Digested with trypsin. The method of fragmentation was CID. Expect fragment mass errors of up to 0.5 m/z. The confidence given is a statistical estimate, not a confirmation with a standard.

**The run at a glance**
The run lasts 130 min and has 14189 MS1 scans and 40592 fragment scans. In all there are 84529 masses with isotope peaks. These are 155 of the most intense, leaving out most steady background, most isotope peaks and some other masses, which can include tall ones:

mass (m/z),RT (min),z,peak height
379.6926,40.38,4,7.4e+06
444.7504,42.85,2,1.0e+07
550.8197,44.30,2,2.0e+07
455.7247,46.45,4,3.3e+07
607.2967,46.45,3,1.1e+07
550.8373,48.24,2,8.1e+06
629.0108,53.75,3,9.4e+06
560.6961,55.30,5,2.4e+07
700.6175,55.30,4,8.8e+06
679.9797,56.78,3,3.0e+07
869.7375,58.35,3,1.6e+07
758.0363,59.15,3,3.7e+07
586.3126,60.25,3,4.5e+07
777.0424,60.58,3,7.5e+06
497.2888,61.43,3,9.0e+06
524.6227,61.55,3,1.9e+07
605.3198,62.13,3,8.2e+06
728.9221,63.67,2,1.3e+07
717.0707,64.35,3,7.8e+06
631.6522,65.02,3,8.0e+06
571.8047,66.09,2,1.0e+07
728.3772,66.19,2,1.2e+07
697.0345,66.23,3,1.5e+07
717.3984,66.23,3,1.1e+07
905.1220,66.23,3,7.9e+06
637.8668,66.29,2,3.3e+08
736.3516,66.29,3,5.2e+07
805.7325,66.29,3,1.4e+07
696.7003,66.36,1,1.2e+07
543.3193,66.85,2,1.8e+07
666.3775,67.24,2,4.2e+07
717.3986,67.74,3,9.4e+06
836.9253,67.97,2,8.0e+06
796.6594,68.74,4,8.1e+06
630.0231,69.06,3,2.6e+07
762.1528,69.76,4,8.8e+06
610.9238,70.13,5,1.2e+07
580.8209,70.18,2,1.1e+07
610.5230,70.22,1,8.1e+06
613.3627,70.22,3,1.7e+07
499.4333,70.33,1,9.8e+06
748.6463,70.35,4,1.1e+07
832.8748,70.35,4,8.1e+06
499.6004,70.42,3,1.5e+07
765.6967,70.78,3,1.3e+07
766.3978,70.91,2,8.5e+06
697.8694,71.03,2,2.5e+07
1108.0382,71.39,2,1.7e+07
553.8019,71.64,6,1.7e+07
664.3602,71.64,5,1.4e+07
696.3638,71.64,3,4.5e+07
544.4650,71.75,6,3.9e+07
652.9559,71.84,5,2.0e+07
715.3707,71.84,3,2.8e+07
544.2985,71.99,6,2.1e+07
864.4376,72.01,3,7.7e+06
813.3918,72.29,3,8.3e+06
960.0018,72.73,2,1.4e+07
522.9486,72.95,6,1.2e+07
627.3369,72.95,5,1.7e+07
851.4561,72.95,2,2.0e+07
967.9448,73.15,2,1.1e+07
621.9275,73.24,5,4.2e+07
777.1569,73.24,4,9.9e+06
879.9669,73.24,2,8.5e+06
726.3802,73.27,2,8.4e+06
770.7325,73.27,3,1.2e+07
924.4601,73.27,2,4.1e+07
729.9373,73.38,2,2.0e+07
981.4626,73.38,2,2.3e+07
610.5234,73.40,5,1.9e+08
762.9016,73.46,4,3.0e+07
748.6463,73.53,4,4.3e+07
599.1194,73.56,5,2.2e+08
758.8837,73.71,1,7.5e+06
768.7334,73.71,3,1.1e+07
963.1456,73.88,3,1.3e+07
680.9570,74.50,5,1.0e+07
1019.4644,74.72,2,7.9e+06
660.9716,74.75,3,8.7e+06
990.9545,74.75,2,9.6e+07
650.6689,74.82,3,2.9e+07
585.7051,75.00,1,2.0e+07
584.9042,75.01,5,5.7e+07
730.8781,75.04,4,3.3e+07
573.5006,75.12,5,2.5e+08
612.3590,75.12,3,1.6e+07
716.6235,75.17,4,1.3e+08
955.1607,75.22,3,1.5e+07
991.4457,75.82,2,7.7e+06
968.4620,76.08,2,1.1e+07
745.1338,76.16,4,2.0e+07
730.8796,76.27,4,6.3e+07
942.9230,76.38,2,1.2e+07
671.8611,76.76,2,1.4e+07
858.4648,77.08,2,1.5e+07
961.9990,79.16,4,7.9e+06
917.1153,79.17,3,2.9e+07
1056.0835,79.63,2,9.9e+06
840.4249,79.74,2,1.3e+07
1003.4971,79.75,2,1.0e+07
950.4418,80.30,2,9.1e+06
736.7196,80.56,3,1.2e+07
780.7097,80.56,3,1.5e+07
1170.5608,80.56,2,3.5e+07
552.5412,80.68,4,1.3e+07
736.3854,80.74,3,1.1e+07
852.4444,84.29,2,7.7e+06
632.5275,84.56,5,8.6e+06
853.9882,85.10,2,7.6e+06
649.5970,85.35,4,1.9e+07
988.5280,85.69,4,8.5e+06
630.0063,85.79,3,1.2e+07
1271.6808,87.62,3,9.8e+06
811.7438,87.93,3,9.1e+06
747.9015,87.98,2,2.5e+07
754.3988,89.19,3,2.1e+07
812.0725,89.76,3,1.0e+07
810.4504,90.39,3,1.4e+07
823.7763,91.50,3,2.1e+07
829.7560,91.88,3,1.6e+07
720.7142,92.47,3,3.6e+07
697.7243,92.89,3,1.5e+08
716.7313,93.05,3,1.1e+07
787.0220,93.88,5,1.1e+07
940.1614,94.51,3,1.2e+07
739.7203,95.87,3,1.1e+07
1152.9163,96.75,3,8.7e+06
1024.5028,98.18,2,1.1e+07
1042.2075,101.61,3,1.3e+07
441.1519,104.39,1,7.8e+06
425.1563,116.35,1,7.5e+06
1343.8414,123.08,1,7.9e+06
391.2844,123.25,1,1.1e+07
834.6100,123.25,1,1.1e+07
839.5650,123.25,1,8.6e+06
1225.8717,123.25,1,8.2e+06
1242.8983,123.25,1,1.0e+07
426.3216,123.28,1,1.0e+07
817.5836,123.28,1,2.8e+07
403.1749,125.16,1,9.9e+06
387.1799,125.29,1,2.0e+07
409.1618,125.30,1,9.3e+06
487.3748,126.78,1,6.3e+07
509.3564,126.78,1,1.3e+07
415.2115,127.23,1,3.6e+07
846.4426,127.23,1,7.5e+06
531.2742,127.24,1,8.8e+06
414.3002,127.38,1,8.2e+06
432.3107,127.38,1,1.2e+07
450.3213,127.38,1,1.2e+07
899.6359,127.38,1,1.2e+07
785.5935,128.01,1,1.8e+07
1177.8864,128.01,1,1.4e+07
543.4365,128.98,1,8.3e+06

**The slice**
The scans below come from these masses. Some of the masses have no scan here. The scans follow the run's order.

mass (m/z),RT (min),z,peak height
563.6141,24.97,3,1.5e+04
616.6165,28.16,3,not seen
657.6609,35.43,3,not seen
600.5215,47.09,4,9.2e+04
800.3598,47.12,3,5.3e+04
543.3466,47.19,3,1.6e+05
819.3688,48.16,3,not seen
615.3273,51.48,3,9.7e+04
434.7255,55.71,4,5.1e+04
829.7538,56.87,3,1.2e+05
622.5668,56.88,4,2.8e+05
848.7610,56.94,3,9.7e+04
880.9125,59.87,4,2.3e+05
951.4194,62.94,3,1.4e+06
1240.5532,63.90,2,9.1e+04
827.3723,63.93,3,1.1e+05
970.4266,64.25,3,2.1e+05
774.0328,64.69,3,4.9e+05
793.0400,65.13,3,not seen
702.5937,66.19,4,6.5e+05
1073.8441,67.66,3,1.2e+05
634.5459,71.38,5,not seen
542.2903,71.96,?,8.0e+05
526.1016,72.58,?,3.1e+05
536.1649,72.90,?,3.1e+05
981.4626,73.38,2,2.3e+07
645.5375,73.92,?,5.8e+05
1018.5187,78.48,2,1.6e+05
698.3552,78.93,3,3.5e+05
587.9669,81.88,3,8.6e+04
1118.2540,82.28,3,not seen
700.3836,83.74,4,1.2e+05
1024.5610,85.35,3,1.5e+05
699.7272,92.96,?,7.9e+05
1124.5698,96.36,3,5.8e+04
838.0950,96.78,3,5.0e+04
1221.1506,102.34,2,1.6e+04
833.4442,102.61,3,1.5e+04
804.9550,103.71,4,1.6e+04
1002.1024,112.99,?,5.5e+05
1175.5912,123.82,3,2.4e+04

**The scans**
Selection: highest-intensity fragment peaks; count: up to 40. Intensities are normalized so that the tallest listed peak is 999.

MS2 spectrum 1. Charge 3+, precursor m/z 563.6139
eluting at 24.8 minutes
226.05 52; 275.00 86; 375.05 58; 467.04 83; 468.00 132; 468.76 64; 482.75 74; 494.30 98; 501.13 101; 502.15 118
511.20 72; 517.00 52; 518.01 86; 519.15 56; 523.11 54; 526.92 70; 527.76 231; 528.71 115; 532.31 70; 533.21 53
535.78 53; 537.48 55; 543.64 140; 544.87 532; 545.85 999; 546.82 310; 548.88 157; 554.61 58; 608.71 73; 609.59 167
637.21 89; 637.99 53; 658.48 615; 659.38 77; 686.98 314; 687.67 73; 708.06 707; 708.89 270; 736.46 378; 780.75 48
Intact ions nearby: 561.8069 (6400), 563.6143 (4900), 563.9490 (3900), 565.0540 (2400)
Annotation: y2 +KK (275.00), y9++ (543.64), y11++ +TS (637.21), y12++ +V (686.98), y13++ +V (736.46), y14+++ +C[Carbamidomethyl] (544.87), b12++ (658.48), b13++ +V (708.06)
Suggested sequence: GC[Carbamidomethyl]VVTSVESSH[Carbamidomethyl]DVKK
Est. probability: 35%
Alternatives: GC[Carbamidomethyl]VVTSVESSHD[Carbamidomethyl]VKK (prob. 20%); GC[Carbamidomethyl]VVTSVE[Carbamidomethyl]SSHDVKK (prob. 15%)

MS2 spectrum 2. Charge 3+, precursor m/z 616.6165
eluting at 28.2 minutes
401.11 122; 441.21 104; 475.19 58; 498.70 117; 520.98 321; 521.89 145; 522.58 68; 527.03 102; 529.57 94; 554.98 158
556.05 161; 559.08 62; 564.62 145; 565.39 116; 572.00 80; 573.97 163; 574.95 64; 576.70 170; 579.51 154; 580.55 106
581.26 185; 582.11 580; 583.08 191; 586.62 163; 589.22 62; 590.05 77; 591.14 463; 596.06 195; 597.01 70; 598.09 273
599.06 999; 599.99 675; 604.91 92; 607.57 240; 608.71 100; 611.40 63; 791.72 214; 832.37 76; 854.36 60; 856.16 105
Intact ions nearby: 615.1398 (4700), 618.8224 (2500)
Annotation: y3 +KD[Carbamidomethyl]R (475.19), y6 +EEV (832.37), y7++ +Y (498.70), y12++ (791.72), y13++ +E (856.16)
Suggested sequence: HELQANC[Carbamidomethyl]YEEVKD[Carbamidomethyl]R
Est. probability: 20%
Alternatives: HELQANC[Carbamidomethyl]YEEVK[Carbamidomethyl]DR (prob. 15%)

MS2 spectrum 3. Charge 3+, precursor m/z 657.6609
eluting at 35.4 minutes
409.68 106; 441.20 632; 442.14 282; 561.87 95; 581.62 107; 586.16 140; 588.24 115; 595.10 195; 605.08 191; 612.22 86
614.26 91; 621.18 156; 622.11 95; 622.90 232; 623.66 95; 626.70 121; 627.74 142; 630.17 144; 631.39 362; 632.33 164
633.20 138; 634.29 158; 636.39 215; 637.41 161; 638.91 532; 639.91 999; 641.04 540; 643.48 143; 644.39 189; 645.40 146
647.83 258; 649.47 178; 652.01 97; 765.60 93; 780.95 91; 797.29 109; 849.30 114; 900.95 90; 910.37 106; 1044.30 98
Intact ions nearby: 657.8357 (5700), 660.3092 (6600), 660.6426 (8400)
Annotation: y9++ (588.24), y14++ (900.95), y15+++ +V (634.29), b4 (441.20), b7 +EIN (797.29), b8 +L (910.37), b14++ (849.30), p-H2O+++ (652.01)
Suggested sequence: AVNREINLQDYEGH[Carbamidomethyl]QK
Est. probability: 25%
Alternatives: AVNREINLQDYE[Carbamidomethyl]GHQK (prob. 10%)

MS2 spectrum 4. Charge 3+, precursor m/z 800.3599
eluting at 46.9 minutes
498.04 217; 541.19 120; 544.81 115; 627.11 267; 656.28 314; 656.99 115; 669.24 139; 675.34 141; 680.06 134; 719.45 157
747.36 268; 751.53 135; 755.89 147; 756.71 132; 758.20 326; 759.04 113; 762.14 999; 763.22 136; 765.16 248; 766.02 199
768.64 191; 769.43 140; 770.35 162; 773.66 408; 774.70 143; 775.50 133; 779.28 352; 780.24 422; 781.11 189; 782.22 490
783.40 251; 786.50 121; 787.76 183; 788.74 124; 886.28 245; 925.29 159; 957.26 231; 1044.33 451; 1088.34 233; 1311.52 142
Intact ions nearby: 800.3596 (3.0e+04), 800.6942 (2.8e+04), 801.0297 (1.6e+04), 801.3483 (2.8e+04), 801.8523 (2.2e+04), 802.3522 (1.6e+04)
Annotation: y5 (541.19), y6 +Q (669.24), y8 +QQ (925.29), y9 +Y (1088.34), y9++ (544.81), y11++ +NF (675.34), y19+++ (762.14), b11 (1311.52), b11++ (656.28)
Suggested sequence: DERFEQSASNFYQQQAEGHK
Est. probability: 90%
Alternatives: n/a

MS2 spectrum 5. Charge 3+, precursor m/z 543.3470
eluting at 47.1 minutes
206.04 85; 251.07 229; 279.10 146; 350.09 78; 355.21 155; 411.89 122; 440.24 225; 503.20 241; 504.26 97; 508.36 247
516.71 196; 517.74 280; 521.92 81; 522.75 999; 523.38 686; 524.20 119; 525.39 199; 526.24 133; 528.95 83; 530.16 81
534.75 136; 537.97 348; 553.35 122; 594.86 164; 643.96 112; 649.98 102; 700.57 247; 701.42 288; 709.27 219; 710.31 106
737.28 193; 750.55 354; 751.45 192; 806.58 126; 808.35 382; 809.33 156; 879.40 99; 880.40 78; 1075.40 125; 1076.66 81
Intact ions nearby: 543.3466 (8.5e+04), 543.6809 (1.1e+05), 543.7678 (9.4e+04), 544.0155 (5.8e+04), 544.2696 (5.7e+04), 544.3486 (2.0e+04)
Annotation: y7 (709.27), y7++ (355.21), y8++ +I (411.89), y9 +G (879.40), y11 +PV (1075.40), y12++ +I (594.86), y14++ +IV (701.42), y15++ +V (750.55), b5 (553.35), b8 +PVG (806.58), a5 (525.39), b4 or y9++ (440.24), y7 isotope (710.31)
Suggested sequence: KVIVIPVGIGPHASLK
Est. probability: 99%
Alternatives: n/a

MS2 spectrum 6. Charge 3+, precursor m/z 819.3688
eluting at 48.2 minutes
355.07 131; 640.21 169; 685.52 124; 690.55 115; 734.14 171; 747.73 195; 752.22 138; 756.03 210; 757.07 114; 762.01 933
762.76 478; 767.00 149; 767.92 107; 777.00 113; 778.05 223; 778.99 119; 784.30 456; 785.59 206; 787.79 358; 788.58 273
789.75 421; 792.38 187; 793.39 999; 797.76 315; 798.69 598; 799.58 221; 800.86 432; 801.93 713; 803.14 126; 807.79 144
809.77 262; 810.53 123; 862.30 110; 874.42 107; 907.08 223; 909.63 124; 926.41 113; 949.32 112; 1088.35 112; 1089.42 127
Annotation: y9 (1088.35), y14++ (797.76), y16++ +EQ (926.41), y19+++ +ERF (762.01), b5 (734.14), b6 +Q (862.30), b7 +S (949.32), b9-H2O (1089.42)
Suggested sequence: [Carbamidomethyl]-DERFEQSASNFYQQQAEGHK
Est. probability: 30%
Alternatives: n/a

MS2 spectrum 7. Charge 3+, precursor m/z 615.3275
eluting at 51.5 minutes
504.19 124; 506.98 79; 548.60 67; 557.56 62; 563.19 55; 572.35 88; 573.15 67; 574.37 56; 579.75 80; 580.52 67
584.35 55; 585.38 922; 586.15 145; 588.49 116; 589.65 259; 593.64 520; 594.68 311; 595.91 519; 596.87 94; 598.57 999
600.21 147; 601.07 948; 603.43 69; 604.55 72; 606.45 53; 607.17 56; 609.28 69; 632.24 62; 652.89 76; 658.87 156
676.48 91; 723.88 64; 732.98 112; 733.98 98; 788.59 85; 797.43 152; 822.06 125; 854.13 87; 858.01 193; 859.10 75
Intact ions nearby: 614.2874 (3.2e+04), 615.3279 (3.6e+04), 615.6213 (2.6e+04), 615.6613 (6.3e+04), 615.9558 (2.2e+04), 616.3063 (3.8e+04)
Annotation: y11++ (676.48), y12++ +I (732.98), y13++ +E (797.43), y14++ +L (854.13), b10-H2O++ (598.57)
Suggested sequence: HLEINPDH[Carbamidomethyl]SIIETLR
Est. probability: 20%
Alternatives: HLEINPD[Carbamidomethyl]HSIIETLR (prob. 10%); HLEINPDHSIIE[Carbamidomethyl]TLR (prob. 5%)

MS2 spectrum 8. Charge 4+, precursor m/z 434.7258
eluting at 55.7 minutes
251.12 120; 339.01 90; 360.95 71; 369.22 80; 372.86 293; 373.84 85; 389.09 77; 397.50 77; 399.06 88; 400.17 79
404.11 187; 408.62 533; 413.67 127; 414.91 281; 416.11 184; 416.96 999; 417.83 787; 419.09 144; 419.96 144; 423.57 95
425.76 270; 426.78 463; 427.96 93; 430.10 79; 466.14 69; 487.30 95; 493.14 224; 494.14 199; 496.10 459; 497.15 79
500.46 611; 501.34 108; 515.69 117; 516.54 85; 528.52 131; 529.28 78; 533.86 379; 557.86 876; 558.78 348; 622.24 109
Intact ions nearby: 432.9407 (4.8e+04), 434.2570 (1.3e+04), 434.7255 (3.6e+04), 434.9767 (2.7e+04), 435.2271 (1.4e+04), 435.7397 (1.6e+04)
Annotation: y6++ (426.78), y7++ +F (500.46), y8++ +D (557.86), y11+++ +GWK (496.10), y12+++ +I (533.86), b2 +HI (251.12), b5 +GWK (622.24), b6++ +D (369.22), b8++ +FT (493.14), a4 (466.14)
Suggested sequence: HIGWKDFTAYRWR
Est. probability: 99%
Alternatives: n/a

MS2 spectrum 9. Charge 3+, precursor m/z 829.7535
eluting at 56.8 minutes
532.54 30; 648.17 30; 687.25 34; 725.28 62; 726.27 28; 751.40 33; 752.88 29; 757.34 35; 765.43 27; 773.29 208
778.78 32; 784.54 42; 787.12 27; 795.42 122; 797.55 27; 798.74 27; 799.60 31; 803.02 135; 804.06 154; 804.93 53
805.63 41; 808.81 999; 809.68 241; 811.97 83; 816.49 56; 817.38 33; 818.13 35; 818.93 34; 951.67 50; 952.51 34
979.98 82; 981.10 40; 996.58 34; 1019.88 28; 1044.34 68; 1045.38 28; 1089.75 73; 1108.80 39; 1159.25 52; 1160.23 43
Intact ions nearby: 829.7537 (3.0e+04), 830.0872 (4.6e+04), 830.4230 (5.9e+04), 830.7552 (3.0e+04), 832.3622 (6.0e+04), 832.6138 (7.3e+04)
Annotation: y16++ (951.67), y17++ +G (979.98), y19++ +EQ (1108.80), y20++ +T (1159.25), y20+++ (773.29), b20++ (1089.75)
Suggested sequence: AVTEQGHELSNEERNLLSVAYK
Est. probability: 90%
Alternatives: n/a

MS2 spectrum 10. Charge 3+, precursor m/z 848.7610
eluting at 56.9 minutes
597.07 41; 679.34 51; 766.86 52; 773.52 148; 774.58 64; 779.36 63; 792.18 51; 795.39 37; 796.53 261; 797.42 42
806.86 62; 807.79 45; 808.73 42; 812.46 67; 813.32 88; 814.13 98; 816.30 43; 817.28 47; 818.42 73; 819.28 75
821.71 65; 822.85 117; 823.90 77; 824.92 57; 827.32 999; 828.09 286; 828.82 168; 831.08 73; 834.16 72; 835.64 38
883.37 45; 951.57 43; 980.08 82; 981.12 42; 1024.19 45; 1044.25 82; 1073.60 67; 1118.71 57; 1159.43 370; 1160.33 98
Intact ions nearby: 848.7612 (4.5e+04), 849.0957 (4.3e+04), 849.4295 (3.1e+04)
Annotation: y14++ (818.42), y16++ +HE (951.57), y17++ +G (980.08), y18++ +Q (1044.25), y20++ +TE (1159.43)
Suggested sequence: [Carbamidomethyl]-AVTEQGHELSNEERNLLSVAYK
Est. probability: 35%
Alternatives: n/a

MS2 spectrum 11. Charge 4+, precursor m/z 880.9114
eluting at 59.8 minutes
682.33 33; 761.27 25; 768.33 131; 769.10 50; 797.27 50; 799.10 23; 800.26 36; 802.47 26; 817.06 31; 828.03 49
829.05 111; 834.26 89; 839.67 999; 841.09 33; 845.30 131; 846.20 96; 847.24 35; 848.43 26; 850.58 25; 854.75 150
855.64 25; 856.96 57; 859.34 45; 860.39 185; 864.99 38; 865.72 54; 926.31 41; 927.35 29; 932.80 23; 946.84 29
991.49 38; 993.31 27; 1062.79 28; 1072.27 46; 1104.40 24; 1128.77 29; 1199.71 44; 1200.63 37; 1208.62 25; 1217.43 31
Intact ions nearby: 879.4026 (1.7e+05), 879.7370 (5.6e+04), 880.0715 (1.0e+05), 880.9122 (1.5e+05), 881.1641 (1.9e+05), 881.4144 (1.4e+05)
Annotation: y5 (682.33), y6 +D (797.27), y7 +E (926.31), y9 +QY (1217.43), y13++ (829.05), y19++ (1208.62), b8 (991.49), b9 +L (1104.40), b14++ (854.75), b19+++ (768.33), b7-H2O (860.39), b14-H2O++ (845.30), y7 isotope (927.35)
Suggested sequence: ADRDQYELLC[Carbamidomethyl]LDNTRKPVDQYEDC[Carbamidomethyl]YLAR as its M+1 isotope
Est. probability: 65%
Alternatives: n/a

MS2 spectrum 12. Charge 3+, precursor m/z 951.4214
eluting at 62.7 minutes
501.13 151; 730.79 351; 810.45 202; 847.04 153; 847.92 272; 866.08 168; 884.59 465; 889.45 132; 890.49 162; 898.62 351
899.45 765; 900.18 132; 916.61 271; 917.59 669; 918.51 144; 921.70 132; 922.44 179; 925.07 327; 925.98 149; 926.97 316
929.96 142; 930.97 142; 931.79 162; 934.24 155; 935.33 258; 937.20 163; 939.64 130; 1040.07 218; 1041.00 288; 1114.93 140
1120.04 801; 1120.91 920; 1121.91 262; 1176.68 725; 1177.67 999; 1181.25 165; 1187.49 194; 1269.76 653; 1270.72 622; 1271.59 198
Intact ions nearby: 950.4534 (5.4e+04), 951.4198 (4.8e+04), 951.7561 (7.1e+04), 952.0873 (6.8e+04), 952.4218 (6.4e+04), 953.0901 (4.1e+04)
Annotation: y13++ (730.79), y14++ +C[Carbamidomethyl] (810.45), y16++ +EE (939.64), y18++ +SN (1040.07), y19++ +C[Carbamidomethyl] (1120.04), y21++ +WI (1269.76), y21+++ (847.04), y22+++ +L (884.59), b4 (501.13), y15-H2O++ (866.08), y10 or y20++ (1176.68)
Suggested sequence: NSLWIC[Carbamidomethyl]SNEEC[Carbamidomethyl]PGEC[Carbamidomethyl]LVTGQSHFK
Est. probability: 90%
Alternatives: n/a

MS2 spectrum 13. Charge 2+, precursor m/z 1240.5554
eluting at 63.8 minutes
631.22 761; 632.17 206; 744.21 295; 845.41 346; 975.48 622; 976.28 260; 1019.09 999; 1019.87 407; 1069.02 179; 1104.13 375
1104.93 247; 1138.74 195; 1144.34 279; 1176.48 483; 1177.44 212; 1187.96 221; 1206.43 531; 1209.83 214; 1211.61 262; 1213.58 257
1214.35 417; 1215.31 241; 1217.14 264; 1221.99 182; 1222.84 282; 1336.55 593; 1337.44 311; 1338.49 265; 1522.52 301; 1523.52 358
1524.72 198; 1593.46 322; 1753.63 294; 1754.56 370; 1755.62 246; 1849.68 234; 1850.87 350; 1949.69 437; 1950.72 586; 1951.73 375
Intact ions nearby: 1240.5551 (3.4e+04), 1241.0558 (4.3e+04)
Annotation: y6 (631.22), y7 +L (744.21), y8 +T (845.41), y11 +SDE (1176.48), y12 +C[Carbamidomethyl] (1336.55), y13 +W (1522.52), y14 +A (1593.46), y15 +C[Carbamidomethyl] (1753.63), y17 +PV (1949.69), y17++ (975.48), y18++ +S (1019.09), y20++ +AV (1104.13), b10 (1144.34), b16 (1849.68), y6 isotope (632.17), y11 isotope (1177.44), y12 isotope (1337.44), y15 isotope (1754.56), y17 isotope (1950.72)
Suggested sequence: C[Carbamidomethyl]LAVSPVC[Carbamidomethyl]AWC[Carbamidomethyl]SDETLSQGSPR
Est. probability: 99%
Alternatives: n/a

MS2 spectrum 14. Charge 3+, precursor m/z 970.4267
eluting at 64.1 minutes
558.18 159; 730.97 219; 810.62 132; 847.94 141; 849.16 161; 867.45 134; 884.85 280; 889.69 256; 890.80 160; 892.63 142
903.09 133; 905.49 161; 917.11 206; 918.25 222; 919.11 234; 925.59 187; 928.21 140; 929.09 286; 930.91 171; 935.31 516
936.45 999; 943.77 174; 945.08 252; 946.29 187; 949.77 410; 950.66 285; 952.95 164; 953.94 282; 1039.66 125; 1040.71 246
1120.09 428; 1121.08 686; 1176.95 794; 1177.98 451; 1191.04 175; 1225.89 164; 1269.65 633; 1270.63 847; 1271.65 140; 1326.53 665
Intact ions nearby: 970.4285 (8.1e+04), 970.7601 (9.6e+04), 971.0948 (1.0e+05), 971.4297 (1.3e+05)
Annotation: y14++ (810.62), y19++ (1120.09), y20++ +I (1176.95), y21++ +W (1269.65), y22++ +L (1326.53), b4 (558.18), b7 +IC[Carbamidomethyl]S (918.25), b14++ (867.45)
Suggested sequence: [Carbamidomethyl]-NSLWIC[Carbamidomethyl]SNEEC[Carbamidomethyl]PGEC[Carbamidomethyl]LVTGQSHFK
Est. probability: 35%
Alternatives: n/a

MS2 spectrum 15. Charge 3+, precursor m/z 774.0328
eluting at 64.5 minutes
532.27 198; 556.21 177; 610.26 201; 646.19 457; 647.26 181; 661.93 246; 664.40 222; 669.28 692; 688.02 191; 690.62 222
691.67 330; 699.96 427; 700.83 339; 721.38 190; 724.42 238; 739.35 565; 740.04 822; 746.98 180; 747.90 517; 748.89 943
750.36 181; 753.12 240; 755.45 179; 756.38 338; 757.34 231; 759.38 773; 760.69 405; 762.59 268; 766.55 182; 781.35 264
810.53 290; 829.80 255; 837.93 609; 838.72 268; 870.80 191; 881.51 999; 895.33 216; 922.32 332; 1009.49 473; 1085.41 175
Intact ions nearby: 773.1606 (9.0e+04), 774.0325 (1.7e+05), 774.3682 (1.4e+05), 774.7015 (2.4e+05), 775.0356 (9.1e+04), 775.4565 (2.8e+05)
Annotation: y4 (532.27), y5 +N (646.19), y6 +L (759.38), y7 +Y (922.32), y8 +Y (1085.41), b5 (664.40), b12++ (699.96), b13++ +Y (781.35), b14++ +L (837.93), b15++ +N (895.33), y5 isotope (647.26)
Suggested sequence: SREYQLNDSAAYYLNDLER
Est. probability: 90%
Alternatives: n/a

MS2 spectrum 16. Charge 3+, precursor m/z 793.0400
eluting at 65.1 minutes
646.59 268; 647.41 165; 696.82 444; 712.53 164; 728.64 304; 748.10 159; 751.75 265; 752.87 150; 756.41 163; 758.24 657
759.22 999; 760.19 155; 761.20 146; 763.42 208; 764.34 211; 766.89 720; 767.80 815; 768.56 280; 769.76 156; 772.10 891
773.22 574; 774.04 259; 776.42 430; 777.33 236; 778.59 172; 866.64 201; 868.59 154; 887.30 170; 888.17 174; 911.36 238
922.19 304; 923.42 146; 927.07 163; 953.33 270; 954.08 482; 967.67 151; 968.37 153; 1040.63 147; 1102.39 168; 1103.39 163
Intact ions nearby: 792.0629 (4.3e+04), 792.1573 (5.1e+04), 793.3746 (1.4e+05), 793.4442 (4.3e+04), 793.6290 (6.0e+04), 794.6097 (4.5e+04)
Annotation: y6 (759.22), y7 +Y (922.19), y13++ (772.10), b11++ (646.59), b12++ +Y (728.64), b14++ +YL (866.64), y6 isotope (760.19)
Suggested sequence: [Carbamidomethyl]-SREYQLNDSAAYYLNDLER
Est. probability: 25%
Alternatives: n/a

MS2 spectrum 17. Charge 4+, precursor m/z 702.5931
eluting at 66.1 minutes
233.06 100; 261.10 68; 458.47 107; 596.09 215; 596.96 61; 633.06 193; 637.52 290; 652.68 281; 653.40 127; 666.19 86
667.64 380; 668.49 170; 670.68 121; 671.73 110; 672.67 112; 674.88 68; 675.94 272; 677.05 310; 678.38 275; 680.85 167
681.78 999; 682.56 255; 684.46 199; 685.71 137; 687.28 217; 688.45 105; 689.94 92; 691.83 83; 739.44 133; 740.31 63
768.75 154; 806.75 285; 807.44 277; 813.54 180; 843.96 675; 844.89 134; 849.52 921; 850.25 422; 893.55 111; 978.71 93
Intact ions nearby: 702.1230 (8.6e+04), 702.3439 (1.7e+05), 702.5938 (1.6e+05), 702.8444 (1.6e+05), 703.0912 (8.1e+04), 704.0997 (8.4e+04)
Annotation: none
Suggested sequence: unknown

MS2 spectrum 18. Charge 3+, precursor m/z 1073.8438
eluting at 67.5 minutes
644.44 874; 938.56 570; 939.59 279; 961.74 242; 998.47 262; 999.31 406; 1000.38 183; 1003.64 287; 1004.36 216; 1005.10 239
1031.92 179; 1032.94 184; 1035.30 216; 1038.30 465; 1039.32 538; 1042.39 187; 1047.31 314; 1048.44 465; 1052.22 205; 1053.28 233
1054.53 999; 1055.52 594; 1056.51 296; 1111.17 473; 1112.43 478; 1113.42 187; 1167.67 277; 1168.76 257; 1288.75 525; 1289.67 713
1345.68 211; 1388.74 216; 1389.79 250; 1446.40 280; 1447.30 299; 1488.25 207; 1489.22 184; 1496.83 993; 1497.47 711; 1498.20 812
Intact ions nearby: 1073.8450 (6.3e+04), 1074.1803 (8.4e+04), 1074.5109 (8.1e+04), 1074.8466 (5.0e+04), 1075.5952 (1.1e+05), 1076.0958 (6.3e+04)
Annotation: y8 (1005.10), y16++ (938.56), y17++ +M (1003.64), y18++ +T (1054.53), y19++ +I (1111.17), y20++ +L (1167.67), y22++ +NQ (1288.75), y24++ +SI (1388.74), y25++ +D (1446.40), y26++ +T (1496.83), b9 (999.31), b10 +I (1112.43), y11++ or b6 (644.44), b9 isotope (1000.38), b10 isotope (1113.42)
Suggested sequence: [Carbamidomethyl]-AVTDSINQLITMC[Carbamidomethyl]TQQAPGQKEC[Carbamidomethyl]DNALR
Est. probability: 35%
Alternatives: n/a

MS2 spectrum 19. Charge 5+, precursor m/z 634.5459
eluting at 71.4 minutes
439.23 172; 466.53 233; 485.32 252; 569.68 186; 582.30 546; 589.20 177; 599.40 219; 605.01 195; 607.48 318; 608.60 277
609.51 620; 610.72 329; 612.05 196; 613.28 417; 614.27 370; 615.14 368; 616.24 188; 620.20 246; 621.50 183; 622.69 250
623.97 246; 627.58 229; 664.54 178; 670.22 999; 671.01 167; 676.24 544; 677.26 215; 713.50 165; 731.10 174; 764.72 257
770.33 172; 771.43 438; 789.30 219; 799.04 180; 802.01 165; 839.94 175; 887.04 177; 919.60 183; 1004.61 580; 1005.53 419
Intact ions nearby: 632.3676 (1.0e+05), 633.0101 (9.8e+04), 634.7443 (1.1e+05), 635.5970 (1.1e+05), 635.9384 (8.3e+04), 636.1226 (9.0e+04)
Annotation: y7 (676.24), y8 +L (789.30), y16++ (802.01), y18++ +GI (887.04), b7++ (439.23), b10++ +VVS (582.30), b17++ (919.60), y7 isotope (677.26)
Suggested sequence: [Carbamidomethyl]-SRPHENVVVSPHGIASILGMLQLGADGKTK
Est. probability: 30%
Alternatives: SRPH[Carbamidomethyl]ENVVVSPHGIASILGMLQLGADGKTK (prob. 5%)

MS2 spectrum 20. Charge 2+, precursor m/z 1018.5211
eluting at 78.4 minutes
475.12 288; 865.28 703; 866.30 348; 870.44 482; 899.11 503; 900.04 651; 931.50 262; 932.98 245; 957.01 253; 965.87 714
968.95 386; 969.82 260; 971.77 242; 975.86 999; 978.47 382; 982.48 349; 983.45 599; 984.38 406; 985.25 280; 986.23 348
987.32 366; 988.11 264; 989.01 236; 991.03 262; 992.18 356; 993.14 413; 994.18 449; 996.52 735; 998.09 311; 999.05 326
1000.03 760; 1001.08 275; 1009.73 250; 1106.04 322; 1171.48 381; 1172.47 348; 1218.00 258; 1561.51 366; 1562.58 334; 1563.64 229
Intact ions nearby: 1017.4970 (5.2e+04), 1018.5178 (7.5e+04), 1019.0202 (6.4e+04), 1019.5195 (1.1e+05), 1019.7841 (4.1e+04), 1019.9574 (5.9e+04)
Annotation: y4 (475.12), y10 (1171.48), b7 (865.28), b8 +L (978.47), b13 (1561.51), b7 isotope (866.30), y10 isotope (1172.47), b13 isotope (1562.58)
Suggested sequence: SYRDDIDLQNLIDSLQK
Est. probability: 90%
Alternatives: n/a

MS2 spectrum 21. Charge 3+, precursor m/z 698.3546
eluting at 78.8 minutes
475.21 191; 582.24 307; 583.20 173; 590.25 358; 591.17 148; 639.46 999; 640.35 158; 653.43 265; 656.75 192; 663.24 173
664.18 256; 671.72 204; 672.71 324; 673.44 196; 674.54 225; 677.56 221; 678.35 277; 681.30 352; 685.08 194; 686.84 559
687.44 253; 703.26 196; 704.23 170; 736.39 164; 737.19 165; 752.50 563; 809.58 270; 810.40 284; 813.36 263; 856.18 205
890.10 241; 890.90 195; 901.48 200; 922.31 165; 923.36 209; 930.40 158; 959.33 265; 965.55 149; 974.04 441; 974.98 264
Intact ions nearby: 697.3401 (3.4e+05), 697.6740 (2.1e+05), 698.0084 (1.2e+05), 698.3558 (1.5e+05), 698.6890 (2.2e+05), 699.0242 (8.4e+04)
Annotation: y4 (475.21), y5 +D (590.25), y6 +I (703.26), y8 +NL (930.40), b7 (922.31), b9++ +LQ (582.24), b10++ +N (639.46), b12++ +LI (752.50), b16++ (974.04), b11-H2O++ (686.84), y5 isotope (591.17)
Suggested sequence: [Carbamidomethyl]-SYRDDIDLQNLIDSLQK
Est. probability: 70%
Alternatives: n/a

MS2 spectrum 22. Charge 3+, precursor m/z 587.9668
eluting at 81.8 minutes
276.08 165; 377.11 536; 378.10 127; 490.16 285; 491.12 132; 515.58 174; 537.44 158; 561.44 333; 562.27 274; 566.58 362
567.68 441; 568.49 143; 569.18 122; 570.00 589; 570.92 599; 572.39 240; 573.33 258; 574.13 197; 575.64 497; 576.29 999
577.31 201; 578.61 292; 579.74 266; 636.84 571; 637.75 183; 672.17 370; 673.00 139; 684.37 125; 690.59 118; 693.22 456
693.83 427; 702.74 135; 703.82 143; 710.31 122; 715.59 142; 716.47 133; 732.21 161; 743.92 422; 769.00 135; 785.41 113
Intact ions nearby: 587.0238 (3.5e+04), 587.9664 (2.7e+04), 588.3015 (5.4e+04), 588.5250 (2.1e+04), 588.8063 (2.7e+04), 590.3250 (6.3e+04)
Annotation: y2 +TR (276.08), y3 +T (377.11), y4 +L (490.16), y6 +EI (732.21), b12++ (636.84), b13++ +L (693.22), b14++ +T (743.92), b13-H2O++ (684.37), b15-H2O++ (785.41), b10++ or y9++ (515.58), y3 isotope (378.10)
Suggested sequence: [Carbamidomethyl]-GTGTDEDALIEILTTR
Est. probability: 30%
Alternatives: n/a

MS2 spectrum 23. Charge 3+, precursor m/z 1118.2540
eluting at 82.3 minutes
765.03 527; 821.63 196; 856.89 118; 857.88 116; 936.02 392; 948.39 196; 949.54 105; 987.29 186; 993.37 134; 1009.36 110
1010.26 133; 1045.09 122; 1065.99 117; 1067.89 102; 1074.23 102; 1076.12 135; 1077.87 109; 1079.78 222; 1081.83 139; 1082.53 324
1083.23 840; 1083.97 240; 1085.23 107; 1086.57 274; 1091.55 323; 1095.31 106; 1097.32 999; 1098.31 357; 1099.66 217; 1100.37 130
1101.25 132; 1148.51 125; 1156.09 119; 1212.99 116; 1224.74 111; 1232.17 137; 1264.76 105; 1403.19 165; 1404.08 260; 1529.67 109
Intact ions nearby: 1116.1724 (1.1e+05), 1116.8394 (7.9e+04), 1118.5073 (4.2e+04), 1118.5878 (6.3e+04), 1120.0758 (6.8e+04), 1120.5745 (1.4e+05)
Annotation: y14++ (765.03), y15++ +L (821.63), y21++ (1100.37), y28++ (1403.19), y28+++ (936.02)
Suggested sequence: GGGGFGGGPGPGGLQSGQTIALPAQGLIEFRDALAK as its M+1 isotope
Est. probability: 60%
Alternatives: n/a

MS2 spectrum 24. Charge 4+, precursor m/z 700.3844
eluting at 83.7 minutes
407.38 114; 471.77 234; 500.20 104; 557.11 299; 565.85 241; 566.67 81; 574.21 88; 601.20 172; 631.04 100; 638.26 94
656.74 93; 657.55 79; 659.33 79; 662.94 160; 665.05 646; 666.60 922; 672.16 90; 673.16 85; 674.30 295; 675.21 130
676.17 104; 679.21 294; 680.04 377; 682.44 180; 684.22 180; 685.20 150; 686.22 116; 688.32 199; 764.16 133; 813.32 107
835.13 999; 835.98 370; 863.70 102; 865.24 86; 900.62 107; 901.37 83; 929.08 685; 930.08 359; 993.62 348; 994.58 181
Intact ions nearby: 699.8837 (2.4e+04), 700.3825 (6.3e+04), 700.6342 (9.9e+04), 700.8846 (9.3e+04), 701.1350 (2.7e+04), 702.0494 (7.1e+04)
Annotation: y15++ (835.13), y16++ +M (900.62), y17++ +G (929.08), y18++ +E (993.62), b5 (601.20), b7 +VL (813.32), b7++ (407.38), b9++ +EG (500.20), b10++ +M (565.85), b8++ or y9++ (471.77), y12++ or y18-H2O+++ (656.74)
Suggested sequence: SRDIEVLEGMPLFAE[Carbamidomethyl]LSGNLVPVKK
Est. probability: 25%
Alternatives: SRDIEVLEGMPLFAELSGNLVPVK[Carbamidomethyl]K (prob. 5%)

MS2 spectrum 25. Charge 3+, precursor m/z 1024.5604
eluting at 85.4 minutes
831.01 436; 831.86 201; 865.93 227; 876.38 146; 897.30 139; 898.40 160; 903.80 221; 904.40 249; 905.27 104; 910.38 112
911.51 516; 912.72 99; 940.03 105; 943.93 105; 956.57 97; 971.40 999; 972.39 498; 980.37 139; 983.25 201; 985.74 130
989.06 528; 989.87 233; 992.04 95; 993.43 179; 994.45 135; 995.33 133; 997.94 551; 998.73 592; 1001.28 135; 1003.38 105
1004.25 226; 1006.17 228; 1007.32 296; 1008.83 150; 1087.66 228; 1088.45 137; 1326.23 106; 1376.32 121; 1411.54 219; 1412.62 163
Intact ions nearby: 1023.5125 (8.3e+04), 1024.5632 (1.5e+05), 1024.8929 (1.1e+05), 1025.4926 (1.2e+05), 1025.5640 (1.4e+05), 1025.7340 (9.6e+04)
Annotation: y8 (993.43), y14++ (831.01), y19++ (1087.66), b8 (898.40), b13 (1411.54), b17++ (940.03), b24++ (1326.23), y8 isotope (994.45), b13 isotope (1412.62)
Suggested sequence: LIDVKDTLPVGFIPIQETVDTQEVVFR
Est. probability: 90%
Alternatives: n/a

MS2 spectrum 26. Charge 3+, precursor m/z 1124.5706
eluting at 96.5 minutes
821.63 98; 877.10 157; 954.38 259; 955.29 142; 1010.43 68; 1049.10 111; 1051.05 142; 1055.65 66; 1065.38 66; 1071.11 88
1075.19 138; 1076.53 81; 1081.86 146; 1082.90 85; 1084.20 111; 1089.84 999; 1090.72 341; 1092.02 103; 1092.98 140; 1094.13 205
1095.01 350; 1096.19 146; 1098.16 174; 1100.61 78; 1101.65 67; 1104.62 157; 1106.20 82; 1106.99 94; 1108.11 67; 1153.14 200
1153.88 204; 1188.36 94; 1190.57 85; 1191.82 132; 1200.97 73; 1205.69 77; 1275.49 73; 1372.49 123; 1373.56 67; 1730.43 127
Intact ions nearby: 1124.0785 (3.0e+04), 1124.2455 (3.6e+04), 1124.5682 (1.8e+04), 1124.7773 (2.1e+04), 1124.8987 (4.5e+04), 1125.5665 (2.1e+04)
Annotation: y11 (1275.49), b11-H2O (1100.61), b21++ or y19++ (1092.02), b11-H2O isotope (1101.65)
Suggested sequence: SGSISSTELQQALSQMGYNLSPQFTQLLVSR as its M+1 isotope
Est. probability: 45%
Alternatives: SGSISSTELQQ[Deamidated]ALSQMGYNLSPQFTQLLVSR (prob. 5%)

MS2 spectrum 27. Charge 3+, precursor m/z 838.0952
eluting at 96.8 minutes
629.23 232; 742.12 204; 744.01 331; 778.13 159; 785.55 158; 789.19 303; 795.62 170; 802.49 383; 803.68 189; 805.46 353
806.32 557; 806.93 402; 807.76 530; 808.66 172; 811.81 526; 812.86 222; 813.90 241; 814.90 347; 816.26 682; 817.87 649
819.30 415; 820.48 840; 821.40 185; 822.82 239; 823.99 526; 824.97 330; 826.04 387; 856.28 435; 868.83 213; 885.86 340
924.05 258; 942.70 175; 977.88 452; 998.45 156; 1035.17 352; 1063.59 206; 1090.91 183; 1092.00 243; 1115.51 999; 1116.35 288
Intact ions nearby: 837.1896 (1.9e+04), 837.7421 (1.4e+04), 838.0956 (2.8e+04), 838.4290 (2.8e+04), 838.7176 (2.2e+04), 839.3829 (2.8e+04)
Annotation: y22+++ (795.62), b8 (856.28), b16++ (885.86), b18++ +IA (977.88), b20++ +LL (1090.91), b5 or y6 (629.23), y18++ or b17++ (942.70)
Suggested sequence: [Carbamidomethyl]-AEHSFAGVPC[Carbamidomethyl]GIMDQLIALLGQK
Est. probability: 35%
Alternatives: n/a

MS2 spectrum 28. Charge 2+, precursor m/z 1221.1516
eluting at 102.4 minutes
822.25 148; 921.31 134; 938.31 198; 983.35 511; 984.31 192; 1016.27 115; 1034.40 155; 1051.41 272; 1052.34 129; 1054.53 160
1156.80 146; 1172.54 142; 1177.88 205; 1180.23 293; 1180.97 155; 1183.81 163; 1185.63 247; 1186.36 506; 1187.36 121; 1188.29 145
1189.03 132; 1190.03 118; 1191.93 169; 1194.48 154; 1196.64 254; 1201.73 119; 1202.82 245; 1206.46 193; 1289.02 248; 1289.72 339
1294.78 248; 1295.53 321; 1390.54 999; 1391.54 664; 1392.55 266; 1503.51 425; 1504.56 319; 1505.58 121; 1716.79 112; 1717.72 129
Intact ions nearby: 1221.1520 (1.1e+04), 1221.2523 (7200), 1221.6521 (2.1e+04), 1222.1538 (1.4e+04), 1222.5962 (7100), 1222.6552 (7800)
Annotation: y10 (1180.23), y12 +PL (1390.54), y13 +L (1503.51), y15 +NV (1716.79), b9 (938.31), b10 +L (1051.41), b8-NH3 (822.25), b9-NH3 (921.31), b10-NH3 (1034.40), b10 isotope (1052.34), y12 isotope (1391.54), y13 isotope (1504.56), y15 isotope (1717.72)
Suggested sequence: VPTANLENVLPLAEDFTEILSR
Est. probability: 60%
Alternatives: n/a

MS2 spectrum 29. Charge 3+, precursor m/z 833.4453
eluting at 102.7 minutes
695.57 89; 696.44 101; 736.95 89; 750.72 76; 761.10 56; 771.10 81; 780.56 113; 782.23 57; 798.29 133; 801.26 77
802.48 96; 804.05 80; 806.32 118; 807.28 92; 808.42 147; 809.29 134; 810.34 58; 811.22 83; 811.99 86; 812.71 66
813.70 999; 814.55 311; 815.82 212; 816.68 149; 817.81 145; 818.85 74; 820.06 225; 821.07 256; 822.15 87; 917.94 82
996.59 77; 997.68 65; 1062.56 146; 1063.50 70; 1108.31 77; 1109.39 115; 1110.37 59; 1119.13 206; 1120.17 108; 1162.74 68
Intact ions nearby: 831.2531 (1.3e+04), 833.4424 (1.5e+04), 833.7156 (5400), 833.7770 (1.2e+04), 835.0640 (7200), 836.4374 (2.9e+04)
Annotation: y9 (1109.39), b7 (782.23), b13++ (695.57), b19++ (1062.56), b20++ +L (1119.13), y9 isotope (1110.37)
Suggested sequence: [Carbamidomethyl]-VPTANLENVLPLAEDFTEILSR
Est. probability: 35%
Alternatives: n/a

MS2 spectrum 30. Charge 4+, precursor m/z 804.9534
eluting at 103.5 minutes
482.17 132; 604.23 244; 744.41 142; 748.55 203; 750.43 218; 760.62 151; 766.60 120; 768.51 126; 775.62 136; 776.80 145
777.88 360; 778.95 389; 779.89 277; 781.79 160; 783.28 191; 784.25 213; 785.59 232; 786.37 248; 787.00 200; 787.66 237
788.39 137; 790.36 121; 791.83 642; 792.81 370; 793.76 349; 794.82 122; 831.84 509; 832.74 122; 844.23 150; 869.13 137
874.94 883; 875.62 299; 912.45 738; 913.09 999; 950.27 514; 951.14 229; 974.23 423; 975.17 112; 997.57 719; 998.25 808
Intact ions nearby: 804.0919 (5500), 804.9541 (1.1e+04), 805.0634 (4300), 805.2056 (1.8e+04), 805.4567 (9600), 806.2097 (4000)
Annotation: none
Suggested sequence: unidentified

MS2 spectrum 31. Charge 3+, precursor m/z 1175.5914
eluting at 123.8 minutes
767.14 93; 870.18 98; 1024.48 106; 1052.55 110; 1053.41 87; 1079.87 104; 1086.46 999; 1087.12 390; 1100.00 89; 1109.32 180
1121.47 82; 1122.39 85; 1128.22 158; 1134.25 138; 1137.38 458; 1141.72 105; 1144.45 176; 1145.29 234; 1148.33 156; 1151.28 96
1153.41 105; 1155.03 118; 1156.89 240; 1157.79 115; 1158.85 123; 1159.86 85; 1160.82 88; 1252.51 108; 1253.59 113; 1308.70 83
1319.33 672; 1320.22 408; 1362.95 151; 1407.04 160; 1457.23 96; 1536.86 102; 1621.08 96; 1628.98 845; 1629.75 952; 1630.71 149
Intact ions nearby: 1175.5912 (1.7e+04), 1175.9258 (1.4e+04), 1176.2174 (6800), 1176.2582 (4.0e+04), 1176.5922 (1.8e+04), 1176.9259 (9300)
Annotation: y12 (1308.70), y20++ (1137.38), y24++ (1319.33), y25++ +S (1362.95), y27++ +TS (1457.23), y28++ +C[Carbamidomethyl] (1536.86), y30++ +PS (1628.98), y30+++ (1086.46), b12 (1252.51), b19++ (1052.55), b20++ +L (1109.32), b21++ +A (1144.45), y20-H2O++ (1128.22), b11-H2O (1121.47), b20-H2O++ (1100.00), b10-H2O or y18++ (1024.48), b11-NH3 or y10 (1122.39)
Suggested sequence: [Carbamidomethyl]-PNPSC[Carbamidomethyl]TSSPGPLPEEIRNLLADVETFVADTLK
Est. probability: 35%
Alternatives: n/a

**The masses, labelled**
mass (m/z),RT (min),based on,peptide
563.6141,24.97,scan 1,GC[Carbamidomethyl]VVTSVESSH[Carbamidomethyl]DVKK (only a guess)
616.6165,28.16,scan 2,HELQANC[Carbamidomethyl]YEEVKD[Carbamidomethyl]R (only a guess)
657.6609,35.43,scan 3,AVNREINLQDYEGH[Carbamidomethyl]QK (only a guess)
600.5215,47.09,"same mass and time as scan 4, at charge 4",DERFEQSASNFYQQQAEGHK
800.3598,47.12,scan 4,DERFEQSASNFYQQQAEGHK
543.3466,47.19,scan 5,KVIVIPVGIGPHASLK
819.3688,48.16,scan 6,[Carbamidomethyl]-DERFEQSASNFYQQQAEGHK (only a guess)
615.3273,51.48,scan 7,HLEINPDH[Carbamidomethyl]SIIETLR (only a guess)
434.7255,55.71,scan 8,HIGWKDFTAYRWR
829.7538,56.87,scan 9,AVTEQGHELSNEERNLLSVAYK
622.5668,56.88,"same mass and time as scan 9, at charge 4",AVTEQGHELSNEERNLLSVAYK
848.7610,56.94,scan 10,[Carbamidomethyl]-AVTEQGHELSNEERNLLSVAYK (only a guess)
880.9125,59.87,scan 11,ADRDQYELLC[Carbamidomethyl]LDNTRKPVDQYEDC[Carbamidomethyl]YLAR as its M+1 isotope (uncertain)
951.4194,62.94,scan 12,NSLWIC[Carbamidomethyl]SNEEC[Carbamidomethyl]PGEC[Carbamidomethyl]LVTGQSHFK
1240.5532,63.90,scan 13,C[Carbamidomethyl]LAVSPVC[Carbamidomethyl]AWC[Carbamidomethyl]SDETLSQGSPR
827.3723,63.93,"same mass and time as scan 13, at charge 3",C[Carbamidomethyl]LAVSPVC[Carbamidomethyl]AWC[Carbamidomethyl]SDETLSQGSPR
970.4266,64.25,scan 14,[Carbamidomethyl]-NSLWIC[Carbamidomethyl]SNEEC[Carbamidomethyl]PGEC[Carbamidomethyl]LVTGQSHFK (only a guess)
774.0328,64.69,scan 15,SREYQLNDSAAYYLNDLER
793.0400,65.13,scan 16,[Carbamidomethyl]-SREYQLNDSAAYYLNDLER (only a guess)
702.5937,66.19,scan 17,unassigned
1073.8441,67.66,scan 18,[Carbamidomethyl]-AVTDSINQLITMC[Carbamidomethyl]TQQAPGQKEC[Carbamidomethyl]DNALR (only a guess)
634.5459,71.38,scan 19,[Carbamidomethyl]-SRPHENVVVSPHGIASILGMLQLGADGKTK (only a guess)
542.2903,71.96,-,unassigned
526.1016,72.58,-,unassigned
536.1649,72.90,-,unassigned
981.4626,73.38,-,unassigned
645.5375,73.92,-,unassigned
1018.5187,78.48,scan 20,SYRDDIDLQNLIDSLQK
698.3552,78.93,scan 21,[Carbamidomethyl]-SYRDDIDLQNLIDSLQK (uncertain)
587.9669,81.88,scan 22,[Carbamidomethyl]-GTGTDEDALIEILTTR (only a guess)
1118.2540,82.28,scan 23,GGGGFGGGPGPGGLQSGQTIALPAQGLIEFRDALAK as its M+1 isotope (uncertain)
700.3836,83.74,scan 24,SRDIEVLEGMPLFAE[Carbamidomethyl]LSGNLVPVKK (only a guess)
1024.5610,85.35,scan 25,LIDVKDTLPVGFIPIQETVDTQEVVFR
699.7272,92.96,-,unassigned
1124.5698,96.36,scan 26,SGSISSTELQQALSQMGYNLSPQFTQLLVSR as its M+1 isotope (only a guess)
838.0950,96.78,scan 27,[Carbamidomethyl]-AEHSFAGVPC[Carbamidomethyl]GIMDQLIALLGQK (only a guess)
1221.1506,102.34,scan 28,VPTANLENVLPLAEDFTEILSR (uncertain)
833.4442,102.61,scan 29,[Carbamidomethyl]-VPTANLENVLPLAEDFTEILSR (only a guess)
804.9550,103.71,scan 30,unassigned
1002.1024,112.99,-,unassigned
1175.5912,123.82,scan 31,[Carbamidomethyl]-PNPSC[Carbamidomethyl]TSSPGPLPEEIRNLLADVETFVADTLK (only a guess)